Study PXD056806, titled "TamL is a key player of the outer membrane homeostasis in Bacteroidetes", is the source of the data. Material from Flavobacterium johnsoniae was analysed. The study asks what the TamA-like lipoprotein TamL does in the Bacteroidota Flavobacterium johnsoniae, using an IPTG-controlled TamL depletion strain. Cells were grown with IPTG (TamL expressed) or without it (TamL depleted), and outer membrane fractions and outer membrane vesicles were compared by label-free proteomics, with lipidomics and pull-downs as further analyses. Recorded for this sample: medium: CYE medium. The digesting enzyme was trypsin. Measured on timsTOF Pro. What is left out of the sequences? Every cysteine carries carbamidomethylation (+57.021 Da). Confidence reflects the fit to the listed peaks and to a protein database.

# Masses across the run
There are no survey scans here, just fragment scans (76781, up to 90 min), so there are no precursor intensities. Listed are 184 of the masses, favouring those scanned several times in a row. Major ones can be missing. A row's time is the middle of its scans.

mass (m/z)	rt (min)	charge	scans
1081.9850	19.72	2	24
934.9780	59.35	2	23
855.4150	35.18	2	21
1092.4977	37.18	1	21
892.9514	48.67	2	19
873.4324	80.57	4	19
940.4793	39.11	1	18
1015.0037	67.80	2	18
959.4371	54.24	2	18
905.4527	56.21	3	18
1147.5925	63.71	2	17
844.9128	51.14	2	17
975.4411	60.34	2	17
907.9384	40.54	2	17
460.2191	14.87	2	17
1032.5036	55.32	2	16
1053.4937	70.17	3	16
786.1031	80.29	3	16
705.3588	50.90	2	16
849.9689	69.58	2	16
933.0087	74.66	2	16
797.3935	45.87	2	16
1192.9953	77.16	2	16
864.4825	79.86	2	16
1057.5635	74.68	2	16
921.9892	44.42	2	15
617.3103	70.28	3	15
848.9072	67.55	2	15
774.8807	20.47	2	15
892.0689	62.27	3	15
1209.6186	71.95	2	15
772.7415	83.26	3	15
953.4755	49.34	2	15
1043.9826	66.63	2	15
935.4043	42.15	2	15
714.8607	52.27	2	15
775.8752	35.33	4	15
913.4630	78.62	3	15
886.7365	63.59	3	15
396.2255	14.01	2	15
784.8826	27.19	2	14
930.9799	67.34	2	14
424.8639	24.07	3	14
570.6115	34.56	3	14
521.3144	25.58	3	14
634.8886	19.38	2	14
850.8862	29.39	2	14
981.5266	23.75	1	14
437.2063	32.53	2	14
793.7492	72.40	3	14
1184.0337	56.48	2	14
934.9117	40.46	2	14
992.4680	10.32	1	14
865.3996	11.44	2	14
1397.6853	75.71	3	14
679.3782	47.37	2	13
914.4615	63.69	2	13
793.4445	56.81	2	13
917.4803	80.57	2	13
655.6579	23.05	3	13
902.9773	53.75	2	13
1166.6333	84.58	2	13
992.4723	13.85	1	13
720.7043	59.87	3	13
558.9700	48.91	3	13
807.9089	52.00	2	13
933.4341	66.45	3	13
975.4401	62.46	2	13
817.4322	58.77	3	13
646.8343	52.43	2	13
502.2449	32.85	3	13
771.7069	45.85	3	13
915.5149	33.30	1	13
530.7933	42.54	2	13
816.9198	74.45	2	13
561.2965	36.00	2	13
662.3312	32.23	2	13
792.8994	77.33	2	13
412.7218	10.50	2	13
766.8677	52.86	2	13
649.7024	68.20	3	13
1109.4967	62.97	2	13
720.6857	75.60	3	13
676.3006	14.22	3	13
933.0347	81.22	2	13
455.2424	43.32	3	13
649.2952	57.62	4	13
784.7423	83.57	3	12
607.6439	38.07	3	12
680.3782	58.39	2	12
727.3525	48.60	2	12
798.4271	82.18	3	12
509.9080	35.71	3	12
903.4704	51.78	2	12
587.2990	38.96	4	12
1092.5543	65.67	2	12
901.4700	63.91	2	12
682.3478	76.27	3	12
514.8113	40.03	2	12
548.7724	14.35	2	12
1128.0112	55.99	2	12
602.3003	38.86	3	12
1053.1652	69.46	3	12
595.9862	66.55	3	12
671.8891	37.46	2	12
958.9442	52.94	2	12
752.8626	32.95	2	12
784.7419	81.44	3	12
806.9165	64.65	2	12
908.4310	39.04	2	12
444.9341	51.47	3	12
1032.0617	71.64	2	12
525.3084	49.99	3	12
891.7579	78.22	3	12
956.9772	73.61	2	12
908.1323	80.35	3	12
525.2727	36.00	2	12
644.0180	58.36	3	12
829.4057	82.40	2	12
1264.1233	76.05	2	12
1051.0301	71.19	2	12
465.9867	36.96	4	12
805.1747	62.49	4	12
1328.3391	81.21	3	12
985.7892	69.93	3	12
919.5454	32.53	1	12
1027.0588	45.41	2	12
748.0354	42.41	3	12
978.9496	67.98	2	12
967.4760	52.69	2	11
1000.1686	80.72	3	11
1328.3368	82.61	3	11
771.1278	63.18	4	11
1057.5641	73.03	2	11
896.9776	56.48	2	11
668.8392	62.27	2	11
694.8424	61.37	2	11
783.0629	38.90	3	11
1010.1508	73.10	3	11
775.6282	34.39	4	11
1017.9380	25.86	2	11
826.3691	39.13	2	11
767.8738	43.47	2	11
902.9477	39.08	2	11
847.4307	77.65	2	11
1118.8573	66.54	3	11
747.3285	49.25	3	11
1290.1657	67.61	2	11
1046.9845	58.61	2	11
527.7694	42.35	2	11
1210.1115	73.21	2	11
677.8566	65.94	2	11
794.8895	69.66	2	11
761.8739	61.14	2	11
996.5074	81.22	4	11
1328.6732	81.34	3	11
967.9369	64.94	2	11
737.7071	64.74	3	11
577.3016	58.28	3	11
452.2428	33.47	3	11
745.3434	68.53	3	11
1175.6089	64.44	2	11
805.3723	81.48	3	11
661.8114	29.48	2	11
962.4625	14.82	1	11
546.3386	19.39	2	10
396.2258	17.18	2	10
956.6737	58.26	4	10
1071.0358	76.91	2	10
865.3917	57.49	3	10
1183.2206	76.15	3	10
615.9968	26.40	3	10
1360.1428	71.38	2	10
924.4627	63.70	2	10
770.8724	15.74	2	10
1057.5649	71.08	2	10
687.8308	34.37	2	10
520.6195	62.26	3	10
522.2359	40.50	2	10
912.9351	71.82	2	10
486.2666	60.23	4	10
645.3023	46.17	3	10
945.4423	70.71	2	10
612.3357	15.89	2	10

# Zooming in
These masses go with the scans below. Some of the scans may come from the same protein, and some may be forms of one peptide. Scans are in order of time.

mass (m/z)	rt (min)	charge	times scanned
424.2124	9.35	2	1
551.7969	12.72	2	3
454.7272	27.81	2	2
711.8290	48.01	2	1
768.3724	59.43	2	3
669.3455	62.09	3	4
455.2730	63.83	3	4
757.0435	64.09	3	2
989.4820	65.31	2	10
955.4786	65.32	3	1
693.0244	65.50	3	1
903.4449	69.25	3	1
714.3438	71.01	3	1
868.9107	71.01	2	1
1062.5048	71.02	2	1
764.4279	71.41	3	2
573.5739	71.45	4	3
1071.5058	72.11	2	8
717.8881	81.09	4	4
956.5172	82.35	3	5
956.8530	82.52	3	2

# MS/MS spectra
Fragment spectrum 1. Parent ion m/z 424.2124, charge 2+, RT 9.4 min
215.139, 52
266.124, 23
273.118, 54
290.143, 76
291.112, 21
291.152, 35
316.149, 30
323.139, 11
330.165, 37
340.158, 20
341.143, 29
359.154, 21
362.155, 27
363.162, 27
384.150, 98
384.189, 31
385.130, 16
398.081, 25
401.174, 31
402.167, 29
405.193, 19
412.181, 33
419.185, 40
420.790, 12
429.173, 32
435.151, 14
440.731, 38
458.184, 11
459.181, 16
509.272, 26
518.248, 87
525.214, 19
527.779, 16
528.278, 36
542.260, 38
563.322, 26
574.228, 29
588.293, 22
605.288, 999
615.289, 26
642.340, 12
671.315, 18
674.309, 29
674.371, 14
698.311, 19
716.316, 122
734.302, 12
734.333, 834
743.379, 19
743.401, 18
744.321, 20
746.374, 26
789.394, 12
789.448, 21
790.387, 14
Matched peaks:
| m/z | ion |
|---|---|
| 290.143 | y2 |
| 419.185 | y3 |
| 518.248 | y4 |
| 605.288 | y5 |
| 734.333 | y6 |
| 330.165 | b3 |
| 273.118 | y2-NH3 |
| 401.174 | y3-H2O |
| 402.167 | y3-NH3 |
| 716.316 | y6-H2O |
| 359.154 | y6-NH3++ |
| 215.139 | a2 |
| 316.149 | internal ESV |
Call: IESVEDR - almost certain
Protein: Hypothetical lipoprotein (Fjoh_4779, A5FAI4)

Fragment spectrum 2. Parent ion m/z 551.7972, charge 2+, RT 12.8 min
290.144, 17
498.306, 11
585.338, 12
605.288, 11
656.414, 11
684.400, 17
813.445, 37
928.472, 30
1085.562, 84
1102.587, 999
Relative to scan 1, this peptide measures about 255.17 Da heavier. Recurring here: scan 1's y2 and y5. Shifted by that mass: that scan's b3 to 585.338 (b5 here).
Matched peaks:
| m/z | ion |
|---|---|
| 290.144 | y2 |
| 605.288 | y5 |
| 498.306 | b4 |
| 585.338 | b5 |
| 684.400 | b6 |
| 813.445 | b7 |
| 928.472 | b8 |
| 1102.587 | precursor |
Call: RVIESVEDR - highly likely
Protein: Hypothetical lipoprotein (Fjoh_4779, A5FAI4)

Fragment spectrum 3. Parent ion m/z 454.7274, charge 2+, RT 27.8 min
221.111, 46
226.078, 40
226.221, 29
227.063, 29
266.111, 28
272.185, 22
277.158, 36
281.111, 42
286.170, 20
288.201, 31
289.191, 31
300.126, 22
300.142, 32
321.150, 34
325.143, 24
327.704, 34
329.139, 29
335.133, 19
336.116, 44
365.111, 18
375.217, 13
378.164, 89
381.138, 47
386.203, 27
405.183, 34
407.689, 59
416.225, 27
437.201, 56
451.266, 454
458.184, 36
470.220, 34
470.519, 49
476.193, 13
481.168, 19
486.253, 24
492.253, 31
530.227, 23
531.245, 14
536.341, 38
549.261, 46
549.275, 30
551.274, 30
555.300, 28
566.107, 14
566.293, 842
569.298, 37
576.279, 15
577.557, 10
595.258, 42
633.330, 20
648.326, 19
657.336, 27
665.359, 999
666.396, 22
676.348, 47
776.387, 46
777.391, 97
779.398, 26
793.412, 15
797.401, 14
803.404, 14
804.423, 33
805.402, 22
Matched peaks:
| m/z | ion |
|---|---|
| 288.201 | y2 |
| 451.266 | y3 |
| 566.293 | y4 |
| 665.359 | y5 |
| 793.412 | y6 |
| 458.184 | b4 |
| 549.261 | y4-NH3 |
| 648.326 | y5-NH3 |
| 776.387 | y6-NH3 |
| 226.078 | b2-H2O |
| 227.063 | b2-NH3 |
| 325.143 | b3-H2O |
| 378.164 | internal VDY |
Call: DQVDYLR - almost certain
Protein: Hypothetical lipoprotein (Fjoh_4779, A5FAI4)

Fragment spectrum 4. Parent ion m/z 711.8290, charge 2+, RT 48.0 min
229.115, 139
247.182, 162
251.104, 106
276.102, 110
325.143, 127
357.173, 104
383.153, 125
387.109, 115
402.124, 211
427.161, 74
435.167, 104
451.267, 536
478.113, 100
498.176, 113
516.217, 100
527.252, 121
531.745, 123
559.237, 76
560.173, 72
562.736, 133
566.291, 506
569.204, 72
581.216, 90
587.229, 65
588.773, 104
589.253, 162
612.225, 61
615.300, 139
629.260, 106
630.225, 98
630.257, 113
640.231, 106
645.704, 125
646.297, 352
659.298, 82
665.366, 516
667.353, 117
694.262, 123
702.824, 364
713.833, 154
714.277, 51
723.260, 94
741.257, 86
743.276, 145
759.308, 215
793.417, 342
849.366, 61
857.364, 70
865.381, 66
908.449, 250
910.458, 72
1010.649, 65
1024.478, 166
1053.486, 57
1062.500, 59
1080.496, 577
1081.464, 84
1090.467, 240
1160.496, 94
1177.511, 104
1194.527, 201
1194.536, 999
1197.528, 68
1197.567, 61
Against scan 3, this peptide measures about 514.20 Da heavier. Shared peaks include scan 3's y3, y4, y5 and y6.
Matched peaks:
| m/z | ion |
|---|---|
| 451.267 | y3 |
| 566.291 | y4 |
| 665.366 | y5 |
| 793.417 | y6 |
| 908.449 | y7 |
| 1080.496 | y9 |
| 1194.536 | y10 |
| 229.115 | b2 |
| 630.225 | b6 |
| 857.364 | b8 |
| 1062.500 | y9-H2O |
| 531.745 | y9-H2O++ |
| 1177.511 | y10-NH3 |
| 588.773 | y10-H2O++ |
| 589.253 | y10-NH3++ |
| 383.153 | b4-NH3 |
| 498.176 | b5-NH3 |
| 612.225 | b6-H2O |
| 741.257 | b7-NH3 |
| 702.824 | precursor-H2O++ |
| 402.124 | internal NGDD |
Call: DLNGDDQVDYLR - almost certain
Protein: Hypothetical lipoprotein (Fjoh_4779, A5FAI4)

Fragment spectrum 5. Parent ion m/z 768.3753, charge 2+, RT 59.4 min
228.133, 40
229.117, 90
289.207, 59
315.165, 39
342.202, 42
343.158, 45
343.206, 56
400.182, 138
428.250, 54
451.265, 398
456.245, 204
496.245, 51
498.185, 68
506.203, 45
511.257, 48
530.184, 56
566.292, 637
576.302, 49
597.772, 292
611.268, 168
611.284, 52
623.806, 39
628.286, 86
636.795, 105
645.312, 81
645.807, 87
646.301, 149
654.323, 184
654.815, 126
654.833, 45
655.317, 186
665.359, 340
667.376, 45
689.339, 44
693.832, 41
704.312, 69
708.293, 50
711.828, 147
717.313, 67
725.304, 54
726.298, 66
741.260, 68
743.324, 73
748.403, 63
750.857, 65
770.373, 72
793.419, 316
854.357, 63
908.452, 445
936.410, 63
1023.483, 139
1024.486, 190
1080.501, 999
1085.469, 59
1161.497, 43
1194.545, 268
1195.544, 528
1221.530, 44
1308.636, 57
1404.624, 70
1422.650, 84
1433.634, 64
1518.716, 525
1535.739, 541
Relative to scan 4, this peptide measures about 113.09 Da heavier. The peaks in common include that scan's y3, y4, y5, y6, y7, y9 and y10. Shifted by that mass: that scan's b2 to 342.202 (b3 here), b6 to 743.324 (b7 here).
Matched peaks:
| m/z | ion |
|---|---|
| 451.265 | y3 |
| 566.292 | y4 |
| 665.359 | y5 |
| 793.419 | y6 |
| 908.452 | y7 |
| 1023.483 | y8 |
| 1080.501 | y9 |
| 1194.545 | y10 |
| 597.772 | y10++ |
| 654.323 | y11++ |
| 1422.650 | y12 |
| 711.828 | y12++ |
| 229.117 | b2 |
| 342.202 | b3 |
| 456.245 | b4 |
| 628.286 | b6 |
| 743.324 | b7 |
| 1085.469 | b10 |
| 645.312 | y11-H2O++ |
| 645.807 | y11-NH3++ |
| 1404.624 | y12-H2O |
| 496.245 | b5-NH3 |
| 611.268 | b6-NH3 |
| 725.304 | b7-H2O |
| 726.298 | b7-NH3 |
| 854.357 | b8-NH3 |
| 428.250 | a4 |
| 1535.739 | precursor |
| 228.133 | internal LN |
| 400.182 | internal DLNG |
Call: LDLNGDDQVDYLR - almost certain
Protein: Hypothetical lipoprotein (Fjoh_4779, A5FAI4)

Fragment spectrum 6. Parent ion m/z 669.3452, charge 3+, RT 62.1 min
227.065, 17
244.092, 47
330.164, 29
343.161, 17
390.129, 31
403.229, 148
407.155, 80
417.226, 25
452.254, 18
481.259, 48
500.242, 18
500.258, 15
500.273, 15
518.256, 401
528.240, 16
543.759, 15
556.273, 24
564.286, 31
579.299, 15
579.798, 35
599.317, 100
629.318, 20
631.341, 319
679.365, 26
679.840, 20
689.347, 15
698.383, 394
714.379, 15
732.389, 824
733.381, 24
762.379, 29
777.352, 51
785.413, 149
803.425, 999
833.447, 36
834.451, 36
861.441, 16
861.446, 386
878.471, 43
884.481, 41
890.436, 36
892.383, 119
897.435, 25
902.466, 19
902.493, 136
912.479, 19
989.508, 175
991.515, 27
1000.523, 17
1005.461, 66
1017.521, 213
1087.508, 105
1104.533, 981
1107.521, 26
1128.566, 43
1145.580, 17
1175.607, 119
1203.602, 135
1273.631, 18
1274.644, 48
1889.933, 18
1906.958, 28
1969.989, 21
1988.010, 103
Matched peaks:
| m/z | ion |
|---|---|
| 403.229 | y3 |
| 518.256 | y4 |
| 631.341 | y5 |
| 732.389 | y6 |
| 803.425 | y7 |
| 902.493 | y8 |
| 1017.521 | y9 |
| 1145.580 | y10 |
| 897.435 | y15++ |
| 1906.958 | y16 |
| 599.317 | b5 |
| 698.383 | b6 |
| 861.446 | b7 |
| 989.508 | b8 |
| 1104.533 | b9 |
| 1203.602 | b10 |
| 1274.644 | b11 |
| 500.242 | y4-H2O |
| 714.379 | y6-H2O |
| 785.413 | y7-H2O |
| 884.481 | y8-H2O |
| 500.258 | y9-H2O++ |
| 564.286 | y10-H2O++ |
| 1889.933 | y16-NH3 |
| 1087.508 | b9-NH3 |
| 543.759 | b9-H2O++ |
| 833.447 | a7 |
| 1175.607 | a10 |
| 244.092 | internal QD |
| 330.164 | internal TID |
| 343.161 | internal QDV |
| 407.155 | internal YQD |
| 834.451 | a7 M+1 |
Call: VLDRDVYQDVATIDVER - almost certain
Protein: Hypothetical lipoprotein (Fjoh_4779, A5FAI4)

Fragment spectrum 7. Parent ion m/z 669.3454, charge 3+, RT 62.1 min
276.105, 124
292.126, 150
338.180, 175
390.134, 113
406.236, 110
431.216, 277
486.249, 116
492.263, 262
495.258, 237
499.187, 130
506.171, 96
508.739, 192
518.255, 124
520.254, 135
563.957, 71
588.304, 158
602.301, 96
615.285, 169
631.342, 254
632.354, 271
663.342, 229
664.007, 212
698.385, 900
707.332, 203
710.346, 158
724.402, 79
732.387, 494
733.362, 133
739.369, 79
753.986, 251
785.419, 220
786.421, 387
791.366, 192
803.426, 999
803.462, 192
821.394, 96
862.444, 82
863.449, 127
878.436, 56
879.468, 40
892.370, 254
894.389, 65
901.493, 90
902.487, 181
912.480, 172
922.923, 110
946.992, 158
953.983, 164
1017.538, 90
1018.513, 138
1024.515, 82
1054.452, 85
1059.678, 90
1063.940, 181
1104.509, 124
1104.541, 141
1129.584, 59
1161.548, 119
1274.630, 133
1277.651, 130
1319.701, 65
The same precursor as scan 6 and at about the same time. Recurring here: that scan's b9, b11, y4, y5, y6, y7, y8 and y9.
Matched peaks:
| m/z | ion |
|---|---|
| 518.255 | y4 |
| 631.342 | y5 |
| 732.387 | y6 |
| 803.426 | y7 |
| 902.487 | y8 |
| 1017.538 | y9 |
| 953.983 | y16++ |
| 698.385 | b6 |
| 495.258 | b8++ |
| 1104.541 | b9 |
| 602.301 | b10++ |
| 1274.630 | b11 |
| 785.419 | y7-H2O |
| 486.249 | b8-H2O++ |
| 663.342 | precursor-H2O+++ |
Call: VLDRDVYQDVATIDVER - almost certain
Protein: Hypothetical lipoprotein (Fjoh_4779, A5FAI4)

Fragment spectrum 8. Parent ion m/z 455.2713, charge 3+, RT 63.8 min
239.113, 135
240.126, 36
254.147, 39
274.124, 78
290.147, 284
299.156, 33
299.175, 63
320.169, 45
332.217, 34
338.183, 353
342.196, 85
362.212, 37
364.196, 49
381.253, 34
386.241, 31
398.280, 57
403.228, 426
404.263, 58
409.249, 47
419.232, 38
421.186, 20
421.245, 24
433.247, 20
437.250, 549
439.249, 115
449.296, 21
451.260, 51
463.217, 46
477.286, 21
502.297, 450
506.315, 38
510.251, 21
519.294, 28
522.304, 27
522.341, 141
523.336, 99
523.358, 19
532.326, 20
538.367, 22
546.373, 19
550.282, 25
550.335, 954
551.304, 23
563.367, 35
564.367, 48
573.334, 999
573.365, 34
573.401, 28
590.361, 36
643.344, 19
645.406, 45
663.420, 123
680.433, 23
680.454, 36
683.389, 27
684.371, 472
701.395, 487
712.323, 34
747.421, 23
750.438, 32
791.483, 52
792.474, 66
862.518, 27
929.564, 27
Matched peaks:
| m/z | ion |
|---|---|
| 290.147 | y2 |
| 403.228 | y3 |
| 502.297 | y4 |
| 573.334 | y5 |
| 701.395 | y6 |
| 239.113 | b2 |
| 338.183 | b3 |
| 437.250 | b4 |
| 550.335 | b5 |
| 663.420 | b6 |
| 332.217 | b6++ |
| 791.483 | b7 |
| 862.518 | b8 |
| 683.389 | y6-H2O |
| 684.371 | y6-NH3 |
| 342.196 | y6-H2O++ |
| 320.169 | b3-H2O |
| 419.232 | b4-H2O |
| 532.326 | b5-H2O |
| 645.406 | b6-H2O |
| 522.341 | a5 |
Call: THVVIIQAVLDR - almost certain
Protein: Hypothetical lipoprotein (Fjoh_4779, A5FAI4)

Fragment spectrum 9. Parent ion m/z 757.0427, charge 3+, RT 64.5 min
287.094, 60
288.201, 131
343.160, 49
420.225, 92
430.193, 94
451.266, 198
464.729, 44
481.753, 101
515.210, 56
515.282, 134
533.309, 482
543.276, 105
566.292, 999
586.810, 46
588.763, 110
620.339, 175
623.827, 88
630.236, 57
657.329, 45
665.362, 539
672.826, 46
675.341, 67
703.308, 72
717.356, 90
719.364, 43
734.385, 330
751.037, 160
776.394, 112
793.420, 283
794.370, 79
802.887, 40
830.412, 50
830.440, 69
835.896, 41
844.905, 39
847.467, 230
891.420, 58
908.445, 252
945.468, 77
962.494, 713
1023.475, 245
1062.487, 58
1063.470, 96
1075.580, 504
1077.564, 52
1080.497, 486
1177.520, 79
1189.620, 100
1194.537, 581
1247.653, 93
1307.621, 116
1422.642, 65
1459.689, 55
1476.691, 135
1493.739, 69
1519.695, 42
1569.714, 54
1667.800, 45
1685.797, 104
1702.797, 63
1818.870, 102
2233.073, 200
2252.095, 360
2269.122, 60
Against scan 5, this peptide measures about 733.37 Da heavier. The peaks in common include scan 5's y4, y5, y6, y7, y8, y9, y10 and y12. Shifted by that mass: scan 5's b2 to 962.494 (b8 here), b3 to 1075.580 (b9 here), b4 to 1189.620 (b10 here), b7 to 1476.691 (b13 here).
Matched peaks:
| m/z | ion |
|---|---|
| 288.201 | y2 |
| 451.266 | y3 |
| 566.292 | y4 |
| 665.362 | y5 |
| 793.420 | y6 |
| 908.445 | y7 |
| 1023.475 | y8 |
| 1080.497 | y9 |
| 1194.537 | y10 |
| 1307.621 | y11 |
| 1422.642 | y12 |
| 420.225 | b3 |
| 533.309 | b4 |
| 620.339 | b5 |
| 734.385 | b6 |
| 847.467 | b7 |
| 962.494 | b8 |
| 481.753 | b8++ |
| 1075.580 | b9 |
| 1189.620 | b10 |
| 623.827 | b11++ |
| 1476.691 | b13 |
| 802.887 | b14++ |
| 776.394 | y6-NH3 |
| 891.420 | y7-NH3 |
| 1062.487 | y9-H2O |
| 1063.470 | y9-NH3 |
| 1177.520 | y10-NH3 |
| 588.763 | y10-H2O++ |
| 703.308 | y12-NH3++ |
| 717.356 | b6-NH3 |
| 830.440 | b7-NH3 |
| 945.468 | b8-NH3 |
| 672.826 | b12-NH3++ |
| 794.370 | b14-NH3++ |
| 1685.797 | b15-H2O |
| 751.037 | precursor-H2O+++ |
| 2269.122 | precursor |
| 343.160 | internal NLD |
| 430.193 | internal SNLD |
Call: KYQISNLDLNGDDQVDYLR - almost certain
Protein: Hypothetical lipoprotein (Fjoh_4779, A5FAI4)

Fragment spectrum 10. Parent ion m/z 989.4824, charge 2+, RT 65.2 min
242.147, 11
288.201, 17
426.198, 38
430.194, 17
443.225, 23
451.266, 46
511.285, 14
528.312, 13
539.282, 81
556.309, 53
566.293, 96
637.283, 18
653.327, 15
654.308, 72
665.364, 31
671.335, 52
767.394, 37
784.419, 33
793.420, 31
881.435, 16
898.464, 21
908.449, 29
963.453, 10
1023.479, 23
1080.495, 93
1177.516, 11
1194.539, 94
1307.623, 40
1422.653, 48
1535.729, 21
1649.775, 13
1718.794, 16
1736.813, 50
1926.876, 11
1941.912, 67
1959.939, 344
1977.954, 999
Compared with scan 9, the neutral mass is about 291.16 Da lighter. Shared peaks include that scan's y5, y6, y7, y8, y9, y10, y11 and y12. Shifted by that mass: that scan's b4 to 242.147 (b2 here), b6 to 443.225 (b4 here), b7 to 556.309 (b5 here), b8 to 671.335 (b6 here), b9 to 784.419 (b7 here).
Matched peaks:
| m/z | ion |
|---|---|
| 288.201 | y2 |
| 451.266 | y3 |
| 566.293 | y4 |
| 665.364 | y5 |
| 793.420 | y6 |
| 908.449 | y7 |
| 1023.479 | y8 |
| 1080.495 | y9 |
| 1194.539 | y10 |
| 1307.623 | y11 |
| 654.308 | y11++ |
| 1422.653 | y12 |
| 1535.729 | y13 |
| 1649.775 | y14 |
| 1736.813 | y15 |
| 242.147 | b2 |
| 443.225 | b4 |
| 556.309 | b5 |
| 671.335 | b6 |
| 784.419 | b7 |
| 898.464 | b8 |
| 1177.516 | y10-NH3 |
| 1718.794 | y15-H2O |
| 426.198 | b4-NH3 |
| 539.282 | b5-NH3 |
| 653.327 | b6-H2O |
| 767.394 | b7-NH3 |
| 881.435 | b8-NH3 |
| 528.312 | a5 |
| 1977.954 | precursor |
| 430.194 | internal SNLD |
Call: QISNLDLNGDDQVDYLR - almost certain
Protein: Hypothetical lipoprotein (Fjoh_4779, A5FAI4)

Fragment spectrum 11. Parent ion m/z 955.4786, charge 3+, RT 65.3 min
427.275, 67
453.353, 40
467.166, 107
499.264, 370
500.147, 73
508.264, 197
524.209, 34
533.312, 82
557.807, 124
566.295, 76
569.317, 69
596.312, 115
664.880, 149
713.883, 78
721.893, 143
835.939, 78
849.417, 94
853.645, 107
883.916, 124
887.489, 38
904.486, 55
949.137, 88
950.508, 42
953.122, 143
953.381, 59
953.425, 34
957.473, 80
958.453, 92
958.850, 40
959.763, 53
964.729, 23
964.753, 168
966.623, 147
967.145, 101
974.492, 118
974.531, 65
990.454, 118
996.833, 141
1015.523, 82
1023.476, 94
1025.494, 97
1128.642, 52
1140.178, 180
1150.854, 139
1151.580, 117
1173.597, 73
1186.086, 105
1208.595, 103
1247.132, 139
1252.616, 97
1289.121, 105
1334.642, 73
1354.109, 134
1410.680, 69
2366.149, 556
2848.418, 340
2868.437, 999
Compared with scan 9, the neutral mass is about 595.31 Da heavier. Recurring here: scan 9's y4 and y8. Moved by the same mass: that scan's b3 to 1015.523 (b8 here).
Matched peaks:
| m/z | ion |
|---|---|
| 566.295 | y4 |
| 1023.476 | y8 |
| 2366.149 | y20 |
| 499.264 | b4 |
| 596.312 | b5 |
| 887.489 | b7 |
| 1015.523 | b8 |
| 508.264 | b8++ |
| 721.893 | b12++ |
| 835.939 | b14++ |
| 1289.121 | b22++ |
| 533.312 | internal KYQI |
Call: RLNDPKYQISNLDLNGDDQVDYLR - highly likely
Protein: Hypothetical lipoprotein (Fjoh_4779, A5FAI4)

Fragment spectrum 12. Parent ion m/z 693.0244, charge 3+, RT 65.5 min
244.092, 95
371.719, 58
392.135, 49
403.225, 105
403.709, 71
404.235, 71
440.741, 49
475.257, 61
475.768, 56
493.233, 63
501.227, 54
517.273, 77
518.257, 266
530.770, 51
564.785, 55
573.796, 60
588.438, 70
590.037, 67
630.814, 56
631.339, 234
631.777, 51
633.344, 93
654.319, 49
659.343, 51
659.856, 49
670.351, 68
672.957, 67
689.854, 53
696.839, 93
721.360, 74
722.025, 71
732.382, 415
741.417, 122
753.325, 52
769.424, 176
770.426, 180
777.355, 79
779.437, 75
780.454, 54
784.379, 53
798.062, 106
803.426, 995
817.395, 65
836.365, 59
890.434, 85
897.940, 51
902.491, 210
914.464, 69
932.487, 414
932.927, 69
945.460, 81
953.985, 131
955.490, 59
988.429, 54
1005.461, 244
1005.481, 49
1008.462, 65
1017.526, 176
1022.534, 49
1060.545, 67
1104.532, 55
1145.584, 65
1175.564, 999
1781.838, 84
Against scan 7, the neutral mass is about 71.04 Da heavier. Shared peaks include scan 7's y4, y5, y6, y7, y8, y9 and y16++. Shifted by that mass, divided by the ion's charge: scan 7's b6 to 769.424 (b7 here), b8++ to 530.770 (b9++ here), b9 to 1175.564 (b10 here).
Matched peaks:
| m/z | ion |
|---|---|
| 403.225 | y3 |
| 518.257 | y4 |
| 631.339 | y5 |
| 732.382 | y6 |
| 803.426 | y7 |
| 902.491 | y8 |
| 1017.526 | y9 |
| 1145.584 | y10 |
| 953.985 | y16++ |
| 670.351 | b6 |
| 769.424 | b7 |
| 932.487 | b8 |
| 1060.545 | b9 |
| 530.770 | b9++ |
| 1175.564 | b10 |
| 501.227 | y4-NH3 |
| 564.785 | y10-NH3++ |
| 945.460 | y16-NH3++ |
| 914.464 | b8-H2O |
| 244.092 | internal QD |
Call: AVLDRDVYQDVATIDVER - almost certain
Protein: Hypothetical lipoprotein (Fjoh_4779, A5FAI4)

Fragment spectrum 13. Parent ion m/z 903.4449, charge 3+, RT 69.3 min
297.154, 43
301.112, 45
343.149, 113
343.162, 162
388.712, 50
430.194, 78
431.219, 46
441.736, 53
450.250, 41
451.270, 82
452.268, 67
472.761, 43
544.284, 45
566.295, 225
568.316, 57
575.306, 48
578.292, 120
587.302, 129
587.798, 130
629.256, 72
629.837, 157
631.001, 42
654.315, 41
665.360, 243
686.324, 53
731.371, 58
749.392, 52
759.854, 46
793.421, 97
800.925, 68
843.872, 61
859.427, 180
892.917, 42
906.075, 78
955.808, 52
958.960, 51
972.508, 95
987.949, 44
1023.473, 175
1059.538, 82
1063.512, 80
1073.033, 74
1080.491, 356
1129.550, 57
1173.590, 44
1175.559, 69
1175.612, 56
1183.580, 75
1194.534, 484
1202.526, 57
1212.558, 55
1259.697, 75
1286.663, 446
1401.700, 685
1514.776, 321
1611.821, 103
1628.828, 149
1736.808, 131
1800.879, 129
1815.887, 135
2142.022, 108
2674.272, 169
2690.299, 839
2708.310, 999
Relative to scan 11, this peptide measures about 156.10 Da lighter. Shared peaks include scan 11's y4 and y8. Moved by the same mass: that scan's b4 to 343.162 (b3 here), b7 to 731.371 (b6 here), b8 to 859.427 (b7 here).
Matched peaks:
| m/z | ion |
|---|---|
| 451.270 | y3 |
| 566.295 | y4 |
| 665.360 | y5 |
| 793.421 | y6 |
| 1023.473 | y8 |
| 1080.491 | y9 |
| 1194.534 | y10 |
| 654.315 | y11++ |
| 1736.808 | y15 |
| 1183.580 | y20++ |
| 343.162 | b3 |
| 568.316 | b5 |
| 731.371 | b6 |
| 859.427 | b7 |
| 972.508 | b8 |
| 1059.538 | b9 |
| 1173.590 | b10 |
| 587.302 | b10++ |
| 1286.663 | b11 |
| 1401.700 | b12 |
| 1514.776 | b13 |
| 1628.828 | b14 |
| 1800.879 | b16 |
| 1129.550 | b20++ |
| 759.854 | y13-NH3++ |
| 578.292 | b10-H2O++ |
| 749.392 | b13-NH3++ |
| 1611.821 | b14-NH3 |
| 1063.512 | b19-NH3++ |
| 2708.310 | precursor |
| 430.194 | internal SNLD |
| 587.798 | b10++ M+1 |
Call: LNDPKYQISNLDLNGDDQVDYLR - almost certain
Protein: Hypothetical lipoprotein (Fjoh_4779, A5FAI4)

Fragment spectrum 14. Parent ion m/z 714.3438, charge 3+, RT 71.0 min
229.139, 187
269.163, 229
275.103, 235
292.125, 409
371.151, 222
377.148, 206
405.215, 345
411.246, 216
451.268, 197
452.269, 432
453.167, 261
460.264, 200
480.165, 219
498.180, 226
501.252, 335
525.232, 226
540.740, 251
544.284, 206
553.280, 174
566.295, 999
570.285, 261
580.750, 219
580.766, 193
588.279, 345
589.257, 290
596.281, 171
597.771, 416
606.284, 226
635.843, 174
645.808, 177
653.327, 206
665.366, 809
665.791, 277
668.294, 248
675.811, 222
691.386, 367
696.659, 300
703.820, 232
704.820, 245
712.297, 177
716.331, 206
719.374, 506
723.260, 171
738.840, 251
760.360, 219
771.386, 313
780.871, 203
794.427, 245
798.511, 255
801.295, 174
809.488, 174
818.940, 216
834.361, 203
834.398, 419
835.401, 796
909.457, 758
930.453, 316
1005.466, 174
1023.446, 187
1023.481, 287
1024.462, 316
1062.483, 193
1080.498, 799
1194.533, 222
Against scan 9, the neutral mass is about 128.10 Da lighter. Recurring here: that scan's y3, y4, y5, y8, y9 and y10. Shifted by that mass: that scan's b3 to 292.125 (b2 here), b4 to 405.215 (b3 here), b6 to 606.284 (b5 here), b7 to 719.374 (b6 here), b8 to 834.398 (b7 here).
Matched peaks:
| m/z | ion |
|---|---|
| 451.268 | y3 |
| 566.295 | y4 |
| 665.366 | y5 |
| 1023.481 | y8 |
| 1080.498 | y9 |
| 1194.533 | y10 |
| 597.771 | y10++ |
| 292.125 | b2 |
| 405.215 | b3 |
| 606.284 | b5 |
| 719.374 | b6 |
| 834.398 | b7 |
| 1005.466 | y8-H2O |
| 1062.483 | y9-H2O |
| 645.808 | y11-NH3++ |
| 275.103 | b2-NH3 |
| 588.279 | b5-H2O |
| 589.257 | b5-NH3 |
| 930.453 | b8-NH3 |
Call: YQISNLDLNGDDQVDYLR - almost certain
Protein: Hypothetical lipoprotein (Fjoh_4779, A5FAI4)

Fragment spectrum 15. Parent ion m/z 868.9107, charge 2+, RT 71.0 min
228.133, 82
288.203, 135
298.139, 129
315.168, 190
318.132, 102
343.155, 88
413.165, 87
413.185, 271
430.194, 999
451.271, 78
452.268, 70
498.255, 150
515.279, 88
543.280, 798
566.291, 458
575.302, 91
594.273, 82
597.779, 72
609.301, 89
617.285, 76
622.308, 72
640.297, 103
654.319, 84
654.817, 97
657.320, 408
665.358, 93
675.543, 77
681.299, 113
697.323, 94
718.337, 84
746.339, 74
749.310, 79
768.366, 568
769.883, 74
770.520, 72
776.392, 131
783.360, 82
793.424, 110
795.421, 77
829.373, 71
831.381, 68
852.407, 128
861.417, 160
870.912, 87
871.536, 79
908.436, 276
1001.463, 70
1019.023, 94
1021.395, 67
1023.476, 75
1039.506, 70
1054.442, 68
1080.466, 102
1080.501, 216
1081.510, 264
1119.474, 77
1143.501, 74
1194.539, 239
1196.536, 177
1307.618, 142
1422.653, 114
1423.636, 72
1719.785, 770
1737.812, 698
Compared with scan 5, the neutral mass is about 201.07 Da heavier. Recurring here: scan 5's y6, y7, y8, y9, y10, y10++, y11++ and y12. Moved by the same mass: scan 5's b2 to 430.194 (b4 here), b3 to 543.280 (b5 here), b4 to 657.320 (b6 here), b6 to 829.373 (b8 here).
Matched peaks:
| m/z | ion |
|---|---|
| 288.203 | y2 |
| 451.271 | y3 |
| 566.291 | y4 |
| 665.358 | y5 |
| 793.424 | y6 |
| 908.436 | y7 |
| 1023.476 | y8 |
| 1080.501 | y9 |
| 1194.539 | y10 |
| 597.779 | y10++ |
| 1307.618 | y11 |
| 654.319 | y11++ |
| 1422.653 | y12 |
| 768.366 | y13++ |
| 315.168 | b3 |
| 430.194 | b4 |
| 543.280 | b5 |
| 657.320 | b6 |
| 829.373 | b8 |
| 776.392 | y6-NH3 |
| 298.139 | b3-NH3 |
| 413.165 | b4-NH3 |
| 640.297 | b6-NH3 |
| 697.323 | b7-NH3 |
| 1054.442 | b10-H2O |
| 228.133 | internal NL |
| 654.817 | y11++ M+1 |
| 1081.510 | y9 M+1 |
Call: SNLDLNGDDQVDYLR - almost certain
Protein: Hypothetical lipoprotein (Fjoh_4779, A5FAI4)

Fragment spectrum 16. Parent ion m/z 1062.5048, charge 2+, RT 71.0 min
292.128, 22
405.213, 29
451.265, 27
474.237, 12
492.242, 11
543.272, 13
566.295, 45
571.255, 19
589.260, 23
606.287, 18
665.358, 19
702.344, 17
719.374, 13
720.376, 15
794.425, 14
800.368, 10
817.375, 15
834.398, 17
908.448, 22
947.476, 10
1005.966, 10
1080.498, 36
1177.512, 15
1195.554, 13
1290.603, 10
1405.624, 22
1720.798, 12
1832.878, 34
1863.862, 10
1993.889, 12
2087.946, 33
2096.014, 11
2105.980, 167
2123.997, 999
Compared with scan 14, this peptide measures about 17.01 Da lighter. Shared peaks include that scan's b3, b5, b6, b7, y3, y4, y5 and y9. Moved by the same mass, divided by the ion's charge: scan 14's y10 to 1177.512, y10++ to 589.260.
Matched peaks:
| m/z | ion |
|---|---|
| 451.265 | y3 |
| 566.295 | y4 |
| 665.358 | y5 |
| 908.448 | y7 |
| 1080.498 | y9 |
| 1177.512 | y10 |
| 589.260 | y10++ |
| 1290.603 | y11 |
| 1405.624 | y12 |
| 1832.878 | y16 |
| 292.128 | b2 |
| 405.213 | b3 |
| 492.242 | b4 |
| 606.287 | b5 |
| 719.374 | b6 |
| 834.398 | b7 |
| 947.476 | b8 |
| 474.237 | b4-H2O |
| 702.344 | b6-NH3 |
| 817.375 | b7-NH3 |
| 2123.997 | precursor |
Call: YQISNLDLN[Ammonia-loss]GDDQVDYLR - highly likely
Protein: Hypothetical lipoprotein (Fjoh_4779, A5FAI4)

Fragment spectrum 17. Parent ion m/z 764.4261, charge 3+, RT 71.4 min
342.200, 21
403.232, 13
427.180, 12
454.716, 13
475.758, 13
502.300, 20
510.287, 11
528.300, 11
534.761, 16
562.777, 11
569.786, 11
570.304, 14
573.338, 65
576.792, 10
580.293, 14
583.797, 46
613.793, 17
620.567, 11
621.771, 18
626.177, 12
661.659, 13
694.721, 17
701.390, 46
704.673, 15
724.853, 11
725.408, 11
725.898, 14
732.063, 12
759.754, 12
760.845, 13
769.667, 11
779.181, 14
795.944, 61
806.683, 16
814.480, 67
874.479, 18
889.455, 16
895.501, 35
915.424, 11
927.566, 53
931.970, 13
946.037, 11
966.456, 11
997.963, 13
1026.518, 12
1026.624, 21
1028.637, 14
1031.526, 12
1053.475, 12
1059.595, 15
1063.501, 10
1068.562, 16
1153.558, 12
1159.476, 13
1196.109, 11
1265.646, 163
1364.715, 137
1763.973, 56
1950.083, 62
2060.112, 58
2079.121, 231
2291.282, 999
Compared with scan 8, this peptide measures about 927.46 Da heavier. Shared peaks include that scan's y3, y4, y5 and y6. Shifted by that mass, divided by the ion's charge: scan 8's b3 to 1265.646 (b11 here), b4 to 1364.715 (b12 here), b6++ to 795.944 (b14++ here).
Matched peaks:
| m/z | ion |
|---|---|
| 403.232 | y3 |
| 502.300 | y4 |
| 573.338 | y5 |
| 701.390 | y6 |
| 814.480 | y7 |
| 927.566 | y8 |
| 1026.624 | y9 |
| 1763.973 | y15 |
| 1950.083 | y17 |
| 2079.121 | y18 |
| 342.200 | b3 |
| 528.300 | b5 |
| 583.797 | b10++ |
| 1265.646 | b11 |
| 1364.715 | b12 |
| 795.944 | b14++ |
| 895.501 | b16++ |
| 510.287 | b5-H2O |
| 2291.282 | precursor |
Call: VIESVEDRTHVVIIQAVLDR - almost certain
Protein: Hypothetical lipoprotein (Fjoh_4779, A5FAI4)

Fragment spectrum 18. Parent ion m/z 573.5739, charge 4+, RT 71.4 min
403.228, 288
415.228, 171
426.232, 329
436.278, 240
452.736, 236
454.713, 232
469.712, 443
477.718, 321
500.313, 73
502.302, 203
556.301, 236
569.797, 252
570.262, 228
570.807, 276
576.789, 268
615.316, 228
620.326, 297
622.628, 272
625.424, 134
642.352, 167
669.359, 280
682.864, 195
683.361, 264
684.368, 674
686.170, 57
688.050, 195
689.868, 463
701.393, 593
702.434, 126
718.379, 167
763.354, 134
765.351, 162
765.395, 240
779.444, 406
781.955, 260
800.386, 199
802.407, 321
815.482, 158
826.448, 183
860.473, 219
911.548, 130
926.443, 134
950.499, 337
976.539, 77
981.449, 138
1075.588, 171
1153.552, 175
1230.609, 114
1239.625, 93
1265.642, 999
The same neutral mass as scan 17, in a different charge state and at about the same time. Shared peaks include scan 17's b11, y3, y4 and y6.
Matched peaks:
| m/z | ion |
|---|---|
| 403.228 | y3 |
| 502.302 | y4 |
| 701.393 | y6 |
| 1265.642 | b11 |
| 682.864 | b12++ |
| 556.301 | y5-NH3 |
| 684.368 | y6-NH3 |
| 683.361 | b12++ M+1 |
Call: VIESVEDRTHVVIIQAVLDR - highly likely
Protein: Hypothetical lipoprotein (Fjoh_4779, A5FAI4)

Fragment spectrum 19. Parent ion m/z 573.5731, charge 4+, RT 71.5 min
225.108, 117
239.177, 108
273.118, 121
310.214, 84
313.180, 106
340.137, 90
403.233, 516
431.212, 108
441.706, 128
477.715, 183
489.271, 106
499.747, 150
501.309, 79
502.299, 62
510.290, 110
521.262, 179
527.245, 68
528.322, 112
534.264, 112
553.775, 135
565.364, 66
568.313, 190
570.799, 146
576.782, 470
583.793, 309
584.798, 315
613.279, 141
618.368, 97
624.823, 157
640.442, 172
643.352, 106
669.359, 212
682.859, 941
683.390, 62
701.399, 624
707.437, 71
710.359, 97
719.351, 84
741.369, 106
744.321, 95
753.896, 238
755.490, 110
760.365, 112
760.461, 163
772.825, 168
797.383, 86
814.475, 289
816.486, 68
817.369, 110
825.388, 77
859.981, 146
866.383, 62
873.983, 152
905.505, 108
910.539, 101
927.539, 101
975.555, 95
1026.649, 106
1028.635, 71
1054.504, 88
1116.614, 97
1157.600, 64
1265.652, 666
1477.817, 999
Same precursor as scan 18 and at about the same time. Recurring here: scan 18's b11, b12++, y3, y4 and y6.
Matched peaks:
| m/z | ion |
|---|---|
| 403.233 | y3 |
| 502.299 | y4 |
| 701.399 | y6 |
| 814.475 | y7 |
| 1026.649 | y9 |
| 760.461 | y13++ |
| 975.555 | y17++ |
| 583.793 | b10++ |
| 1265.652 | b11 |
| 682.859 | b12++ |
| 1477.817 | b13 |
| 859.981 | b15++ |
| 273.118 | y2-NH3 |
| 683.390 | y6-H2O |
| 910.539 | y8-NH3 |
| 873.983 | y15-NH3++ |
| 510.290 | b5-H2O |
| 624.823 | b11-NH3++ |
Call: VIESVEDRTHVVIIQAVLDR - almost certain
Protein: Hypothetical lipoprotein (Fjoh_4779, A5FAI4)

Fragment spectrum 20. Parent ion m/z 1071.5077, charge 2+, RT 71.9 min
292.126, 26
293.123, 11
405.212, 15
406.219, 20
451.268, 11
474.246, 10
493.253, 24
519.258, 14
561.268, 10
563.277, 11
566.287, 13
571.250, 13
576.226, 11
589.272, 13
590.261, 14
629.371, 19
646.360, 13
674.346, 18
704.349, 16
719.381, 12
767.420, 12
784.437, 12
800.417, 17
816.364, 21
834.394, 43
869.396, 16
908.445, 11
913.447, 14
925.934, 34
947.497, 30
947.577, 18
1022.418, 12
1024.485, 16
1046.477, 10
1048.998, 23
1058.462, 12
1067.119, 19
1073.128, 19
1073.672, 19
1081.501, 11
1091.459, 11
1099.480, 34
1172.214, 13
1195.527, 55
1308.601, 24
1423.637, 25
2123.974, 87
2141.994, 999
Compared with scan 14, this peptide measures about 0.99 Da heavier. Shared peaks include that scan's b2, b3, b6, b7, y3 and y4. Shifted by that mass: that scan's y10 to 1195.527.
Matched peaks:
| m/z | ion |
|---|---|
| 451.268 | y3 |
| 566.287 | y4 |
| 908.445 | y7 |
| 1195.527 | y10 |
| 1308.601 | y11 |
| 1423.637 | y12 |
| 869.396 | y15++ |
| 925.934 | y16++ |
| 292.126 | b2 |
| 405.212 | b3 |
| 719.381 | b6 |
| 834.394 | b7 |
| 947.497 | b8 |
| 589.272 | b5-NH3 |
| 2141.994 | precursor |
Call: YQISNLDLN[Deamidated]GDDQVDYLR - highly likely
Protein: Hypothetical lipoprotein (Fjoh_4779, A5FAI4)

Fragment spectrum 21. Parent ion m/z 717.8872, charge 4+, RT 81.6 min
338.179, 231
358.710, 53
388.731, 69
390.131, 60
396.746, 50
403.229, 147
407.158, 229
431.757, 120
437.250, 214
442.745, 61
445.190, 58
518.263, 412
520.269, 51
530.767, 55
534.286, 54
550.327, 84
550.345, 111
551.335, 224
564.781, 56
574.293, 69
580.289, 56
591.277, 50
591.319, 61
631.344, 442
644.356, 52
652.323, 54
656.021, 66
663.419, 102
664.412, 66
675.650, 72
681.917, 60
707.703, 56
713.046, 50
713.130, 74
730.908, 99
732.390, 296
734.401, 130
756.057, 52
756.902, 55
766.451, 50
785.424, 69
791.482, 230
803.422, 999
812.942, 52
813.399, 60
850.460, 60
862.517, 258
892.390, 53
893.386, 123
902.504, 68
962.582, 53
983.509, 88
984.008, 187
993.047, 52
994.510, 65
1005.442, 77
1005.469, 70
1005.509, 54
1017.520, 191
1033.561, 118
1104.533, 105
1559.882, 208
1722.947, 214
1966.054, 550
Matched peaks:
| m/z | ion |
|---|---|
| 403.229 | y3 |
| 518.263 | y4 |
| 631.344 | y5 |
| 732.390 | y6 |
| 803.422 | y7 |
| 902.504 | y8 |
| 1017.520 | y9 |
| 338.179 | b3 |
| 437.250 | b4 |
| 550.327 | b5 |
| 663.419 | b6 |
| 791.482 | b7 |
| 862.517 | b8 |
| 431.757 | b8++ |
| 730.908 | b13++ |
| 1559.882 | b14 |
| 1722.947 | b15 |
| 1966.054 | b17 |
| 983.509 | b17++ |
| 656.021 | b17+++ |
| 785.424 | y7-H2O |
| 442.745 | y8-H2O++ |
| 564.781 | y10-NH3++ |
| 994.510 | y17-H2O++ |
| 713.130 | precursor-H2O++++ |
| 407.158 | internal YQD |
| 551.335 | b5 M+1 |
| 984.008 | b17++ M+1 |
Call: THVVIIQAVLDRDVYQDVATIDVER as its M+1 isotope - more likely than not; or THVVIIQAVLDRDVYQ[Deamidated]DVATIDVER - less likely
Protein: Hypothetical lipoprotein (Fjoh_4779, A5FAI4)

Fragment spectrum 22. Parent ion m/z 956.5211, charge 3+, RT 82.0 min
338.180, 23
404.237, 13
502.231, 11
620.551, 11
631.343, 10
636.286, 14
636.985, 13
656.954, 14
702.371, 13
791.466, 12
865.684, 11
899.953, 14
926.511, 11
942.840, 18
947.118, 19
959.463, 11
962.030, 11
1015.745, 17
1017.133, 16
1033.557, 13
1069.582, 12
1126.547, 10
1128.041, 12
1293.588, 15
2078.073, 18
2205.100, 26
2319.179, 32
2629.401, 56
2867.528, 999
Against scan 8, the neutral mass is about 1503.75 Da heavier. Shared peaks include that scan's b3 and b7. Moved by the same mass: scan 8's y6 to 2205.100 (y19 here).
Matched peaks:
| m/z | ion |
|---|---|
| 631.343 | y5 |
| 2205.100 | y19 |
| 2629.401 | y23 |
| 338.180 | b3 |
| 791.466 | b7 |
Call: THVVIIQAVLDRDVYQDVATIDVER - about even
Protein: Hypothetical lipoprotein (Fjoh_4779, A5FAI4), if the peptide is right

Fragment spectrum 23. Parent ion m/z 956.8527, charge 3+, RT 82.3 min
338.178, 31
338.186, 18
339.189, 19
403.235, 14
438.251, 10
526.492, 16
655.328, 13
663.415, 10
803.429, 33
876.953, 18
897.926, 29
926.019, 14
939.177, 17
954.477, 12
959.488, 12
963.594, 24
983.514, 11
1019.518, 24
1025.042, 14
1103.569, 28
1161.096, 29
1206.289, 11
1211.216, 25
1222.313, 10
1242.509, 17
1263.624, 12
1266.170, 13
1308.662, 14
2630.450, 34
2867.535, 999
Matched peaks:
| m/z | ion |
|---|---|
| 403.235 | y3 |
| 803.429 | y7 |
| 655.328 | y11++ |
| 897.926 | y15++ |
| 954.477 | y16++ |
| 1103.569 | y19++ |
| 1266.170 | y22++ |
| 2630.450 | y23 |
| 338.186 | b3 |
| 663.415 | b6 |
| 1025.042 | b18-NH3++ |
Call: THVVIIQAVLDRDVYQ[Deamidated]DVATIDVER - less likely
Protein: Hypothetical lipoprotein (Fjoh_4779, A5FAI4), if the peptide is right

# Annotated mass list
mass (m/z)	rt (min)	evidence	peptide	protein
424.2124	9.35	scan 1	IESVEDR	Hypothetical lipoprotein (A5FAI4)
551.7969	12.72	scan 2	RVIESVEDR	Hypothetical lipoprotein (A5FAI4)
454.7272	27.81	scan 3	DQVDYLR	Hypothetical lipoprotein (A5FAI4)
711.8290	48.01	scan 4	DLNGDDQVDYLR	Hypothetical lipoprotein (A5FAI4)
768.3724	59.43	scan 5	LDLNGDDQVDYLR	Hypothetical lipoprotein (A5FAI4)
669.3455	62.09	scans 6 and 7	VLDRDVYQDVATIDVER	Hypothetical lipoprotein (A5FAI4)
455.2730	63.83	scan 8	THVVIIQAVLDR	Hypothetical lipoprotein (A5FAI4)
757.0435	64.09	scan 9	KYQISNLDLNGDDQVDYLR	Hypothetical lipoprotein (A5FAI4)
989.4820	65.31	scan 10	QISNLDLNGDDQVDYLR	Hypothetical lipoprotein (A5FAI4)
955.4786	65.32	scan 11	RLNDPKYQISNLDLNGDDQVDYLR	Hypothetical lipoprotein (A5FAI4)
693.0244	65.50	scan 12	AVLDRDVYQDVATIDVER	Hypothetical lipoprotein (A5FAI4)
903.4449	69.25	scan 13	LNDPKYQISNLDLNGDDQVDYLR	Hypothetical lipoprotein (A5FAI4)
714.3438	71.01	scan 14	YQISNLDLNGDDQVDYLR	Hypothetical lipoprotein (A5FAI4)
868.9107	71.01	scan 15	SNLDLNGDDQVDYLR	Hypothetical lipoprotein (A5FAI4)
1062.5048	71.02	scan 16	YQISNLDLN[Ammonia-loss]GDDQVDYLR	Hypothetical lipoprotein (A5FAI4)
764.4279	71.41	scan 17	VIESVEDRTHVVIIQAVLDR	Hypothetical lipoprotein (A5FAI4)
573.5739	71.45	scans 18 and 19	VIESVEDRTHVVIIQAVLDR	Hypothetical lipoprotein (A5FAI4)
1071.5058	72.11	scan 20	YQISNLDLN[Deamidated]GDDQVDYLR	Hypothetical lipoprotein (A5FAI4)
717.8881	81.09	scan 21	THVVIIQAVLDRDVYQDVATIDVER as its M+1 isotope (uncertain)	Hypothetical lipoprotein (A5FAI4)
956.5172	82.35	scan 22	THVVIIQAVLDRDVYQDVATIDVER (uncertain)	Hypothetical lipoprotein (A5FAI4), if the peptide is right
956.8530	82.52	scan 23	THVVIIQAVLDRDVYQ[Deamidated]DVATIDVER (only a guess)	Hypothetical lipoprotein (A5FAI4), if the peptide is right

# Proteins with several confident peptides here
- Scans 1, 2, 3, 4, 5, 6, 7, 8, 9, 10, 11, 12, 13, 14, 15, 16, 17, 18, 19, 20 and 21: 16 peptides of Hypothetical lipoprotein (Fjoh_4779, A5FAI4). These scans cover residues 58-114 of its 425 residues. Scans 22 and 23 may belong here too.